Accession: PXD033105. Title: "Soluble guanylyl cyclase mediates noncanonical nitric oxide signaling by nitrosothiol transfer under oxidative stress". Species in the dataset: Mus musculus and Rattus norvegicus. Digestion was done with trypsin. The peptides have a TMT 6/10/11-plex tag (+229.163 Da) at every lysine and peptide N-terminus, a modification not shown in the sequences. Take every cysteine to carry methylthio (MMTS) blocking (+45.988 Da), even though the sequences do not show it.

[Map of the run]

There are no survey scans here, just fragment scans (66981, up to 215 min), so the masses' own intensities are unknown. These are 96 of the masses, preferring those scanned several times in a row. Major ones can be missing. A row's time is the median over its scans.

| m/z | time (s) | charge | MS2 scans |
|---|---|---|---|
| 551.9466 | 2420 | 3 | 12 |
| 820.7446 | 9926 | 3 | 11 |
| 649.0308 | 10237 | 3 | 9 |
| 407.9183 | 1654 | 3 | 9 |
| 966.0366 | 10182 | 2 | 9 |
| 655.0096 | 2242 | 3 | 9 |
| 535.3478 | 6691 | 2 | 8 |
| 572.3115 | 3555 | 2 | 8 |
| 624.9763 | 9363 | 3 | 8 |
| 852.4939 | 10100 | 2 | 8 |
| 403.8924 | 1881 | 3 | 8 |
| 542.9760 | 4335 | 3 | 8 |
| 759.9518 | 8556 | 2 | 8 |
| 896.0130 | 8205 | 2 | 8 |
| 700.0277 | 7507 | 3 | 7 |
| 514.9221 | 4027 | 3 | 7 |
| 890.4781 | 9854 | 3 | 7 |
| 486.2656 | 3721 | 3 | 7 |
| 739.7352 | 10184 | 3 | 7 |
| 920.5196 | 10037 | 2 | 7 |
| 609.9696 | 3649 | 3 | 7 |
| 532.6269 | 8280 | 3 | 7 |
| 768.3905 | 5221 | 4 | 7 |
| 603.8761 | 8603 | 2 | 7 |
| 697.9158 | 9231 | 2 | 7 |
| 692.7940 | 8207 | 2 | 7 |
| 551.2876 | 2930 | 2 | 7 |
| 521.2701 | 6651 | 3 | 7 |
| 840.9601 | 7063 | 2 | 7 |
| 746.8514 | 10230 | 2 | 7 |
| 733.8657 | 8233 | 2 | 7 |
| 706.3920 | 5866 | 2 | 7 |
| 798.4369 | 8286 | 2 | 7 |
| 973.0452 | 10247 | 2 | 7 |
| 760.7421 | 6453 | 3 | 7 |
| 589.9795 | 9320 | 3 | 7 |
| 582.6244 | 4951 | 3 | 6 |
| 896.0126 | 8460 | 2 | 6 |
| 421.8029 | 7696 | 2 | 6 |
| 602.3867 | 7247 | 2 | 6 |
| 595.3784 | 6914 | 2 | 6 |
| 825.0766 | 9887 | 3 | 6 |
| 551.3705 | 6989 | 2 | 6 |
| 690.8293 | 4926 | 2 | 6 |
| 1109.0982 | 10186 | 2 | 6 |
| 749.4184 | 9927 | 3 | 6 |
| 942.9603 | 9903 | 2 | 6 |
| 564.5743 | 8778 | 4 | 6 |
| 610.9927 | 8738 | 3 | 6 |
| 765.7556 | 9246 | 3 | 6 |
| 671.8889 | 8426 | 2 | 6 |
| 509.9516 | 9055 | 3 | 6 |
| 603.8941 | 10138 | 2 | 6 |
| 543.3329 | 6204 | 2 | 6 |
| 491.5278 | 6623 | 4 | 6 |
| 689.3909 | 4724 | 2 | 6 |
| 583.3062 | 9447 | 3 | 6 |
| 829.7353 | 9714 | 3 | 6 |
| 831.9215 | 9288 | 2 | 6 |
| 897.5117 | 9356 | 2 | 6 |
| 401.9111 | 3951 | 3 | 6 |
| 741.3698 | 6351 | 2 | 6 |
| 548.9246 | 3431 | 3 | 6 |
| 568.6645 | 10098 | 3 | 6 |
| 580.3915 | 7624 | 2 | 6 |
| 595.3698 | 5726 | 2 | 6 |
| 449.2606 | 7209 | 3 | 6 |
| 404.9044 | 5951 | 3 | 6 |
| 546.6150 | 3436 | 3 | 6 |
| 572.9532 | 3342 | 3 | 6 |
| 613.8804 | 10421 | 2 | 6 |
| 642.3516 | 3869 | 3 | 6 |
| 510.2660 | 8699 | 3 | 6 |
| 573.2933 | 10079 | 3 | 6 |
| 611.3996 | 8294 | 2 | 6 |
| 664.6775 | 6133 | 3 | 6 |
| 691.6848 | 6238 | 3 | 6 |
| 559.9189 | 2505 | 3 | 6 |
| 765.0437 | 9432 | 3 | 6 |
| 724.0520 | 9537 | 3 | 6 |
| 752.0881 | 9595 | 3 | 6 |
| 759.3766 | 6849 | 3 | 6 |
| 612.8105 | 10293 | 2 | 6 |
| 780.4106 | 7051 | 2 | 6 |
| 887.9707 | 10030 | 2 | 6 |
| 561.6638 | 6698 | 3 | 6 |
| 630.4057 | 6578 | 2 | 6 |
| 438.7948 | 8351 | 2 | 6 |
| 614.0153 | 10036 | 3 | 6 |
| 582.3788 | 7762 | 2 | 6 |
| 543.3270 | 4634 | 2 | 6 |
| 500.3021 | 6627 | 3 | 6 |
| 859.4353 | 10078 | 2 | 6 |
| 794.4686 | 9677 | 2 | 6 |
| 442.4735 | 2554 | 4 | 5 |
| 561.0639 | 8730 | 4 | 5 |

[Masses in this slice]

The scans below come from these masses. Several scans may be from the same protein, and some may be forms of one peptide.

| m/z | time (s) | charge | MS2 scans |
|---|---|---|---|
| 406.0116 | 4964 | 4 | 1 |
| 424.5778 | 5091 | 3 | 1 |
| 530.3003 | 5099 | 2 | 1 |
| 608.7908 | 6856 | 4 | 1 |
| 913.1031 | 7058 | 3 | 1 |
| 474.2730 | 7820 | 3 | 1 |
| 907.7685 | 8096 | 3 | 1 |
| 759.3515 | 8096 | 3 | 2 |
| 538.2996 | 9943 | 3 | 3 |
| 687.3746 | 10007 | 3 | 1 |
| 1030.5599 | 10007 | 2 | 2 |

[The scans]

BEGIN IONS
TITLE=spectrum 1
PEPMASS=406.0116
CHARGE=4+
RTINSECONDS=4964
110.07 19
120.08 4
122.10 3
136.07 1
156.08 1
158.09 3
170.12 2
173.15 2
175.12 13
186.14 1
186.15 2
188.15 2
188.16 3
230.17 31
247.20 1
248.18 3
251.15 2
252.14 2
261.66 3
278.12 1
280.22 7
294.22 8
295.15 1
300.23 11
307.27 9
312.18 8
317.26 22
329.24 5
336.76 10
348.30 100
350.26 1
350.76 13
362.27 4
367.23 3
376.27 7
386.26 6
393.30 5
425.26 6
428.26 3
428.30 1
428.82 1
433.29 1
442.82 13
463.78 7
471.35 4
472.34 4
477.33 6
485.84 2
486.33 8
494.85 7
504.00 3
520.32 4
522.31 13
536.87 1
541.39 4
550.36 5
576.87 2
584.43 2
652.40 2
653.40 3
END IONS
First choice: KLLASQPLHR
Confidence in the match: very high
Also possible: none in contention
Source protein: Probable inactive glycosyltransferase 25 family member 3 (Cercam, Q5U309, Rattus norvegicus)
Assigned peaks:
imm. H: 110.07
y1-NH3: 158.09
y1: 175.12
whole tag: 230.17
y4²⁺: 261.66
b1²⁺: 294.22
y2-NH3: 295.15
y2: 312.18
b2²⁺: 350.76
y3: 425.26
b4²⁺: 442.82
b5-H2O²⁺: 477.33
b5²⁺: 486.33
y4: 522.31
b6²⁺: 550.36

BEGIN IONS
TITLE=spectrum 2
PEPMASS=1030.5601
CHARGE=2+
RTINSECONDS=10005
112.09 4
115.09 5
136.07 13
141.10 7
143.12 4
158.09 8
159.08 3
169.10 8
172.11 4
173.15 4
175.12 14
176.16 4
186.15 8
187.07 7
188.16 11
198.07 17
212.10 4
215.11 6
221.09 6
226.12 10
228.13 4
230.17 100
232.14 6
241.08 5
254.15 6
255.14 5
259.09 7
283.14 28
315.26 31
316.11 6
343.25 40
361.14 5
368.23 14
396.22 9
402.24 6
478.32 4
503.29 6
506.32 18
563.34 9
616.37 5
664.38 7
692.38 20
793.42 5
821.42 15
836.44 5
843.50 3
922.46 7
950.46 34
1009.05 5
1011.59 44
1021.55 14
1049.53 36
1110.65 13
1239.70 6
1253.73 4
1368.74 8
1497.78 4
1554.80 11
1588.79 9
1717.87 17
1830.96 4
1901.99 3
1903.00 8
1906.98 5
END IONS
First choice: LYGEEEVPAGGIITGIGR
Confidence in the match: very high
Also possible: none in contention
Source protein: Methylcrotonoyl-CoA carboxylase beta chain, mitochondrial (Mccc2, Q5XIT9, Rattus norvegicus)
Assigned peaks:
imm. R-NH3: 112.09
imm. Y: 136.07
int. PA-CO: 141.10
y1-NH3: 158.09
int. TG: 159.08
int. PA: 169.10
y1: 175.12
int. GE: 187.07
y2-NH3: 215.11
int. YG: 221.09
int. PAG: 226.12
int. GGI: 228.13
whole tag: 230.17
y2: 232.14
int. EE-H2O: 241.08
int. EE: 259.09
int. PAGG: 283.14
a1: 315.26
int. GEE: 316.11
b1: 343.25
int. PAGGI: 396.22
y4: 402.24
a2: 478.32
y5: 503.29
b2: 506.32
b3: 563.34
y6: 616.37
a4: 664.38
b4: 692.38
a5: 793.42
b5: 821.42
y9: 843.50
a6: 922.46
b6: 950.46
y11: 1011.59
precursor-H2O²⁺: 1021.55
b7: 1049.53
y12: 1110.65
y13: 1239.70
y14: 1368.74
y15: 1497.78
y16: 1554.80
y17: 1717.87

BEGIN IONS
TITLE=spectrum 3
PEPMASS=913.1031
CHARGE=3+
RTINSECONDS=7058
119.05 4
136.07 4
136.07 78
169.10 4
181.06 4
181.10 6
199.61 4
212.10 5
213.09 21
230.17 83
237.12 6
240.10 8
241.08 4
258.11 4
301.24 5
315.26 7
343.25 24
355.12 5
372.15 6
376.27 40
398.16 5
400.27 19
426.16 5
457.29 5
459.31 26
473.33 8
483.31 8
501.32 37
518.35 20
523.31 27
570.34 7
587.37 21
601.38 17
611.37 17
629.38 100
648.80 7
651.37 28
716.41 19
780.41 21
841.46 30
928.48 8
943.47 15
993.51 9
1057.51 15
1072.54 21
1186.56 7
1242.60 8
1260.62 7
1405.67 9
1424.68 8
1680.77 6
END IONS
First choice: LGTQPDSGSSTYQENYEQM[Oxidation]K
Confidence in the match: very high
Also possible: none in contention
Source protein: Methylcrotonoyl-CoA carboxylase beta chain, mitochondrial (Mccc2, Q5XIT9, Rattus norvegicus)
Assigned peaks:
imm. Y: 136.07
int. PD: 213.09
whole tag: 230.17
int. QE-H2O: 240.10
int. QE: 258.11
a1: 315.26
b1: 343.25
int. QEN: 372.15
y1: 376.27
b2: 400.27
y2-CH4SO: 459.31
a3: 473.33
b3-H2O: 483.31
b3: 501.32
y2: 523.31
y3-CH4SO: 587.37
a4: 601.38
b4-H2O: 611.37
b4: 629.38
y8-H2O²⁺: 648.80
y3: 651.37
y4-CH4SO: 716.41
y4: 780.41
b6: 841.46
y5: 943.47
y6-CH4SO: 993.51
y6: 1057.51
b9: 1072.54
y7: 1186.56
b11-H2O: 1242.60
b11: 1260.62
b12-H2O: 1405.67
b14: 1680.77

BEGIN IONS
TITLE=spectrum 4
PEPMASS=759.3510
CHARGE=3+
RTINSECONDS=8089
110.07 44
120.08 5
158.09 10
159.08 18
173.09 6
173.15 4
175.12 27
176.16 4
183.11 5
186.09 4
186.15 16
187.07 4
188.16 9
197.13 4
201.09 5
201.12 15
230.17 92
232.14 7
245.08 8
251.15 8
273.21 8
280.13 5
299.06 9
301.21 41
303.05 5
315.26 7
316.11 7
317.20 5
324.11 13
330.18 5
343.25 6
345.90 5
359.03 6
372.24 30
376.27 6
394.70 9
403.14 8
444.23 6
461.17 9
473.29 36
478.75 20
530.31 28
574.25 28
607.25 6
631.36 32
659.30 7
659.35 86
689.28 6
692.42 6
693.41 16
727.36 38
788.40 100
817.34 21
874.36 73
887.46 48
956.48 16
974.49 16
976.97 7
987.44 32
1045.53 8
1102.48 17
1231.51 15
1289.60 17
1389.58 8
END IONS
First choice: AATGEEVSAEDLGGADLHCR
Confidence in the match: very high
Also possible: none in contention
Source protein: Methylcrotonoyl-CoA carboxylase beta chain, mitochondrial (Mccc2, Q5XIT9, Rattus norvegicus)
Assigned peaks:
imm. H: 110.07
y1-NH3: 158.09
int. TG: 159.08
int. AT: 173.09
y1: 175.12
int. GGA: 186.09
int. GE: 187.07
int. AE: 201.09
whole tag: 230.17
int. ED: 245.08
int. LH: 251.15
a1: 273.21
b1: 301.21
int. GEE: 316.11
y2: 324.11
b2: 372.24
int. SAED: 403.14
y3: 461.17
b3: 473.29
b4: 530.31
y4: 574.25
y11-H2O²⁺: 607.25
a5: 631.36
b5: 659.35
y5: 689.28
b6: 788.40
y7: 817.34
y8: 874.36
b7: 887.46
b8-H2O: 956.48
b8: 974.49
b18²⁺: 976.97
y9: 987.44
b9: 1045.53
y10: 1102.48
y11: 1231.51
b11: 1289.60
y13: 1389.58

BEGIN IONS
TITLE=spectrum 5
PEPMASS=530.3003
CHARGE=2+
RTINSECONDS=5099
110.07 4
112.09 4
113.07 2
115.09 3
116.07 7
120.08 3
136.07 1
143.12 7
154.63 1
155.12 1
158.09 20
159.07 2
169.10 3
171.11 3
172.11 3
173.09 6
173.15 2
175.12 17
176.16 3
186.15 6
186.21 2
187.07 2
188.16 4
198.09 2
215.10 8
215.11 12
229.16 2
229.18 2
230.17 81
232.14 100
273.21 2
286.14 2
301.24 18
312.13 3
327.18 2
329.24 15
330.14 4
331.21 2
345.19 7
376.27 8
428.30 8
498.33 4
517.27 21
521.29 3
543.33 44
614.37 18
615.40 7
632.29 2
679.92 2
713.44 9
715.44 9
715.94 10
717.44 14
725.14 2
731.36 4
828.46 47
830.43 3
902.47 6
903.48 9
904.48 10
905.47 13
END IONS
First choice: VVDAVDGR
Confidence in the match: very high
Also possible: none in contention
Source protein: Probable inactive glycosyltransferase 25 family member 3 (Cercam, Q5U309, Rattus norvegicus)
Assigned peaks:
imm. R-NH3: 112.09
int. AV-CO: 143.12
y1-NH3: 158.09
int. DA-CO: 159.07
int. AV: 171.11
y1: 175.12
int. DA: 187.07
int. VD: 215.10
y2-NH3: 215.11
whole tag: 230.17
y2: 232.14
int. VDA: 286.14
a1: 301.24
b1: 329.24
y3-NH3: 330.14
b2: 428.30
y5: 517.27
precursor-H2O²⁺: 521.29
b3: 543.33
b4: 614.37
y6: 632.29
b5: 713.44
y7: 731.36
b6: 828.46

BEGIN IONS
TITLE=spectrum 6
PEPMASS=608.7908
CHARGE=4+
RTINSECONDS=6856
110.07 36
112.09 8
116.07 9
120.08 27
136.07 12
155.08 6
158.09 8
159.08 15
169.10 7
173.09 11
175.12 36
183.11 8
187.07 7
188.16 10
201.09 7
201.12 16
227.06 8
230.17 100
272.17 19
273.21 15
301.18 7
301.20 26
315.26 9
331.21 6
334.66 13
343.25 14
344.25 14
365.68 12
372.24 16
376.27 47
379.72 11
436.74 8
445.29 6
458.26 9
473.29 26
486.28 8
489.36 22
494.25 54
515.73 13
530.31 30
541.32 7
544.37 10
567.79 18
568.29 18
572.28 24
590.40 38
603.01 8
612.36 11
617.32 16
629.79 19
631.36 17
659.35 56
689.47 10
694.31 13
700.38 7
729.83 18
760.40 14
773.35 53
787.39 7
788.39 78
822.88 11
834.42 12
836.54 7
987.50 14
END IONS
Compared with scan 4, this peptide measures about 156.10 Da heavier. Recurring here: that scan's b1, b2, b3, b4, b5, b6 and y1.
First choice: AATGEEVSAEDLGGADLHCRR
Confidence in the match: very high
Also possible: none in contention
Source protein: Methylcrotonoyl-CoA carboxylase beta chain, mitochondrial (Mccc2, Q5XIT9, Rattus norvegicus)
Assigned peaks:
imm. H: 110.07
imm. R-NH3: 112.09
int. AT-H2O: 155.08
y1-NH3: 158.09
int. TG: 159.08
int. AT: 173.09
y1: 175.12
int. GE: 187.07
int. AE: 201.09
whole tag: 230.17
a1: 273.21
b1: 301.20
y2: 331.21
a2: 344.25
y5²⁺: 365.68
b2: 372.24
a3: 445.29
b3: 473.29
y9²⁺: 515.73
b4: 530.31
y10²⁺: 572.28
y11²⁺: 629.79
a5: 631.36
b5: 659.35
y12²⁺: 694.31
y13²⁺: 729.83
a6: 760.40
y14²⁺: 773.35
b6: 788.39
y15²⁺: 822.88

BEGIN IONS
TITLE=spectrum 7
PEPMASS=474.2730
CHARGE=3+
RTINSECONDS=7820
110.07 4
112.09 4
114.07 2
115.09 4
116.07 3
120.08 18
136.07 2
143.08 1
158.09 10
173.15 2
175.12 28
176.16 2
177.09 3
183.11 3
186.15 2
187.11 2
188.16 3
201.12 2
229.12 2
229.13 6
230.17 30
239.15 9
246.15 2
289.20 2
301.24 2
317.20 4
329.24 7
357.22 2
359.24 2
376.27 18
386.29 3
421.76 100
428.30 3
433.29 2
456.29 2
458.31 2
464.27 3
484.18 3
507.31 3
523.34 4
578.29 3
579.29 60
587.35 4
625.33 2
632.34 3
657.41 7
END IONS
First choice: SFDVREVIAR
Confidence in the match: very high
Also possible: none in contention
Source protein: Methylcrotonoyl-CoA carboxylase beta chain, mitochondrial (Mccc2, Q5XIT9, Rattus norvegicus)
Assigned peaks:
imm. R-NH3: 112.09
imm. F: 120.08
y1-NH3: 158.09
y1: 175.12
int. EV-CO: 201.12
int. EV: 229.12
y2-NH3: 229.13
whole tag: 230.17
y2: 246.15
a1: 289.20
b1: 317.20
y3: 359.24
y7²⁺: 421.76
y4: 458.31
b2: 464.27
b3: 579.29
y5: 587.35

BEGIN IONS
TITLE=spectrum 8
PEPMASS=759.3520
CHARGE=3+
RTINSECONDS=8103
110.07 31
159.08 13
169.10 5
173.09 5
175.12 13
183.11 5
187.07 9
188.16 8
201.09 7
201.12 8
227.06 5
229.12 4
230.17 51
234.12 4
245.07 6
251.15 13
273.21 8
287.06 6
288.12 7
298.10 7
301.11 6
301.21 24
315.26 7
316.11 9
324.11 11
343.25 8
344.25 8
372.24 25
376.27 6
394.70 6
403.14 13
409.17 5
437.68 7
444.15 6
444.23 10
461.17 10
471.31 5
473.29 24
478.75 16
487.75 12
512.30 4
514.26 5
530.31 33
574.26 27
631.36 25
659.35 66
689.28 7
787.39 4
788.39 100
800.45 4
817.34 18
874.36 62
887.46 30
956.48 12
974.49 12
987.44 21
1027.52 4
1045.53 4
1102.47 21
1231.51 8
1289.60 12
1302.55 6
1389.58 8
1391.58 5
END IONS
Same precursor as scan 4 and at about the same time. Recurring here: that scan's y4, y5, y7, y8, y9, y10, y11 and y13.
First choice: AATGEEVSAEDLGGADLHCR
Confidence in the match: very high
Also possible: none in contention
Source protein: Methylcrotonoyl-CoA carboxylase beta chain, mitochondrial (Mccc2, Q5XIT9, Rattus norvegicus)
Assigned peaks:
imm. H: 110.07
int. TG: 159.08
int. AT: 173.09
y1: 175.12
int. GE: 187.07
int. AE: 201.09
int. EV-CO: 201.12
int. ED-H2O: 227.06
int. EV: 229.12
whole tag: 230.17
int. ED: 245.07
int. LH: 251.15
a1: 273.21
int. HC: 287.06
int. TGE: 288.12
int. GEE-H2O: 298.10
int. GGAD: 301.11
b1: 301.21
int. GEE: 316.11
y2: 324.11
a2: 344.25
b2: 372.24
int. SAED: 403.14
y7²⁺: 409.17
y8²⁺: 437.68
y3-NH3: 444.15
y3: 461.17
b3: 473.29
b4-H2O: 512.30
b4: 530.31
y4: 574.26
a5: 631.36
b5: 659.35
y5: 689.28
b6: 788.39
y7: 817.34
y8: 874.36
b7: 887.46
b8-H2O: 956.48
b8: 974.49
y9: 987.44
b9-H2O: 1027.52
b9: 1045.53
y10: 1102.47
y11: 1231.51
b11: 1289.60
y12: 1302.55
y13: 1389.58

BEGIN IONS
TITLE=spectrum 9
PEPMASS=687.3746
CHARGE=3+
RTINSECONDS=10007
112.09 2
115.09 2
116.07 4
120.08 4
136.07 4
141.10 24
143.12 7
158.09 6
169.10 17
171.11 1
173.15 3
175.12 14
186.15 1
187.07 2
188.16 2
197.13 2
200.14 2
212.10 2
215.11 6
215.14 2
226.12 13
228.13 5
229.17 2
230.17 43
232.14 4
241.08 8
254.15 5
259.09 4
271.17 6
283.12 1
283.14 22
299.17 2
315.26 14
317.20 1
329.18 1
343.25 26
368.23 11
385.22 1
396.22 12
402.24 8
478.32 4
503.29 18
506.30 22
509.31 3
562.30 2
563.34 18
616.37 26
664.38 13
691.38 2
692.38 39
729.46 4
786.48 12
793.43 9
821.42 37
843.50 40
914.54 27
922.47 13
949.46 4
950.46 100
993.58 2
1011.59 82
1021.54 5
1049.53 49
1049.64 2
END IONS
The same neutral mass as scan 2, in a different charge state and at about the same time. Recurring here: that scan's b7, y1, y2, y4, y5, y6, y9 and y11.
First choice: LYGEEEVPAGGIITGIGR
Confidence in the match: very high
Also possible: none in contention
Source protein: Methylcrotonoyl-CoA carboxylase beta chain, mitochondrial (Mccc2, Q5XIT9, Rattus norvegicus)
Assigned peaks:
imm. R-NH3: 112.09
imm. Y: 136.07
int. PA-CO: 141.10
int. GI-CO: 143.12
y1-NH3: 158.09
int. PA: 169.10
int. GI: 171.11
y1: 175.12
int. GE: 187.07
int. VP: 197.13
y2-NH3: 215.11
int. IT: 215.14
int. PAG: 226.12
int. GGI: 228.13
whole tag: 230.17
y2: 232.14
int. EE-H2O: 241.08
int. EE: 259.09
int. PAGG: 283.14
int. AGGI: 299.17
a1: 315.26
int. TGIG: 329.18
b1: 343.25
y4-NH3: 385.22
int. PAGGI: 396.22
y4: 402.24
a2: 478.32
y5: 503.29
y11²⁺: 506.30
int. PAGGII: 509.31
b3: 563.34
y6: 616.37
a4: 664.38
b4: 692.38
y7: 729.46
y8: 786.48
a5: 793.43
b5: 821.42
y9: 843.50
y10: 914.54
a6: 922.47
b6: 950.46
y11-H2O: 993.58
y11: 1011.59
a7: 1021.54
b7: 1049.53

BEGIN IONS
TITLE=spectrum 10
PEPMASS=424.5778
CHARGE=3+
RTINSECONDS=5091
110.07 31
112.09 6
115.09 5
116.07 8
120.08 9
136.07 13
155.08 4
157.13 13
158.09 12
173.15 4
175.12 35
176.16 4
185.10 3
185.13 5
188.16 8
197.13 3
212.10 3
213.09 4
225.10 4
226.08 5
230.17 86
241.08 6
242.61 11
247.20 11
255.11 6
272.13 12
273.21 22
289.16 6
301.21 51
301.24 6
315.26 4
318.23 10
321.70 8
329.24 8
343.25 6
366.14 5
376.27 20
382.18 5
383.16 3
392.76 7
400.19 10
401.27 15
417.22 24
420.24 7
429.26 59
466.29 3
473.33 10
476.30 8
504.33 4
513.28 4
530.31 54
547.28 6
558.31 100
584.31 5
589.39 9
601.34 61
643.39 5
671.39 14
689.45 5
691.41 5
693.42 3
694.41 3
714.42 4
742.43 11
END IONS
First choice: AQEIALQNR
Confidence in the match: very high
Also possible: none in contention
Source protein: Methylcrotonoyl-CoA carboxylase beta chain, mitochondrial (Mccc2, Q5XIT9, Rattus norvegicus)
Assigned peaks:
imm. R-NH3: 112.09
int. IA-CO: 157.13
y1-NH3: 158.09
y1: 175.12
int. IA: 185.13
whole tag: 230.17
y2-NH3: 272.13
a1: 273.21
y2: 289.16
b1: 301.21
y3-NH3: 400.19
a2: 401.27
y3: 417.22
b2: 429.26
y4-NH3: 513.28
y4: 530.31
b3: 558.31
y5-NH3: 584.31
y5: 601.34
a4: 643.39
b4: 671.39
y6: 714.42
b5: 742.43

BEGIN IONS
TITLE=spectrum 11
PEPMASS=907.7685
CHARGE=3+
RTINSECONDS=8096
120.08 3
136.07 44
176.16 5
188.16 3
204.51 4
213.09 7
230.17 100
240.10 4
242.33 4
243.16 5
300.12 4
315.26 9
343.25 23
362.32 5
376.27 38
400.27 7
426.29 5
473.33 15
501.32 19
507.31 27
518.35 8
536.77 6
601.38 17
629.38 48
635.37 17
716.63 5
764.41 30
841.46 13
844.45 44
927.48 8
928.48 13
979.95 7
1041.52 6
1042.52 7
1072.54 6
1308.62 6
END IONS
Compared with scan 3, the neutral mass is about 16.00 Da lighter. Recurring here: that scan's b1, b2, b3, b4, b6, b9 and y1. Moved by the same mass: that scan's y2 to 507.31, y3 to 635.37, y4 to 764.41, y5 to 927.48, y6 to 1041.52.
First choice: LGTQPDSGSSTYQENYEQMK
Confidence in the match: very high
Also possible: none in contention
Source protein: Methylcrotonoyl-CoA carboxylase beta chain, mitochondrial (Mccc2, Q5XIT9, Rattus norvegicus)
Assigned peaks:
imm. Y: 136.07
int. PD: 213.09
whole tag: 230.17
int. PDS: 300.12
a1: 315.26
b1: 343.25
y1: 376.27
b2: 400.27
a3: 473.33
b3: 501.32
y2: 507.31
a4: 601.38
b4: 629.38
y3: 635.37
y4: 764.41
b6: 841.46
y5: 927.48
b7: 928.48
y6: 1041.52
b9: 1072.54

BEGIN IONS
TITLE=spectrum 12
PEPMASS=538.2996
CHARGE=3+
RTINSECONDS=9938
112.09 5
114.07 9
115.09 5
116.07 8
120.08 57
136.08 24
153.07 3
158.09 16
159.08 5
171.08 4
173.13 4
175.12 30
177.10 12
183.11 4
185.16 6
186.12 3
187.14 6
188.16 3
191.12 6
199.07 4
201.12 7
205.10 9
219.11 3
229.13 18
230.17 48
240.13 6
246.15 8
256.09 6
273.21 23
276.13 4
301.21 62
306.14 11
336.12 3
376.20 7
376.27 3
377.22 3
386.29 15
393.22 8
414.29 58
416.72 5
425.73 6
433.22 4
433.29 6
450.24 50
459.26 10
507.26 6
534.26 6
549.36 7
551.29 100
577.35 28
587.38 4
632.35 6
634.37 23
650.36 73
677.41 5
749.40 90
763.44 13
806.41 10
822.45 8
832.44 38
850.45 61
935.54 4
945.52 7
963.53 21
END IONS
First choice: ALYGDTLVTGFAR
Confidence in the match: very high
Also possible: none in contention
Source protein: Methylcrotonoyl-CoA carboxylase beta chain, mitochondrial (Mccc2, Q5XIT9, Rattus norvegicus)
Assigned peaks:
imm. R-NH3: 112.09
imm. F: 120.08
imm. Y: 136.08
y1-NH3: 158.09
int. TG: 159.08
int. VT-CO: 173.13
y1: 175.12
int. GF-CO: 177.10
int. VT-H2O: 183.11
int. FA-CO: 191.12
int. VT: 201.12
int. GF: 205.10
int. FA: 219.11
y2-NH3: 229.13
whole tag: 230.17
y2: 246.15
a1: 273.21
int. GFA: 276.13
b1: 301.21
int. TGF: 306.14
int. YGD: 336.12
y3-NH3: 376.20
a2: 386.29
y3: 393.22
b2: 414.29
y4-NH3: 433.22
y4: 450.24
y5-NH3: 534.26
a3: 549.36
y5: 551.29
b3: 577.35
y6-H2O: 632.35
b4: 634.37
y6: 650.36
b5: 749.40
y7: 763.44
a6: 822.45
b6-H2O: 832.44
b6: 850.45
a7: 935.54
b7-H2O: 945.52
b7: 963.53

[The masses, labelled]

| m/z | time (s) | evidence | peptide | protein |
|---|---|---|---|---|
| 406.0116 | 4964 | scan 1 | KLLASQPLHR | Cercam |
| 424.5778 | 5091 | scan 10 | AQEIALQNR | Mccc2 |
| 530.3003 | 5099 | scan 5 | VVDAVDGR | Cercam |
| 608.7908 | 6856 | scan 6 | AATGEEVSAEDLGGADLHCRR | Mccc2 |
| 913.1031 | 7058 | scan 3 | LGTQPDSGSSTYQENYEQM[Oxidation]K | Mccc2 |
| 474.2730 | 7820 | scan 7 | SFDVREVIAR | Mccc2 |
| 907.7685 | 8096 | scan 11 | LGTQPDSGSSTYQENYEQMK | Mccc2 |
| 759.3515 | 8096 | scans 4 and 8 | AATGEEVSAEDLGGADLHCR | Mccc2 |
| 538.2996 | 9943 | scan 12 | ALYGDTLVTGFAR | Mccc2 |
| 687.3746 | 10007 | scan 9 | LYGEEEVPAGGIITGIGR | Mccc2 |
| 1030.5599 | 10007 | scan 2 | LYGEEEVPAGGIITGIGR | Mccc2 |

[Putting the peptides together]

- Scans 1 and 5: 2 peptides of Probable inactive glycosyltransferase 25 family member 3 (Cercam, Q5U309, Rattus norvegicus). These scans cover residues 327-334 and 463-472 of its 572 residues.
- Scans 2, 3, 4, 6, 7, 8, 9, 10, 11 and 12: 7 peptides of Methylcrotonoyl-CoA carboxylase beta chain, mitochondrial (Mccc2, Q5XIT9, Rattus norvegicus). These scans cover residues 31-50, 108-125, 156-164, 249-269, 328-337 and 349-361 of its 563 residues.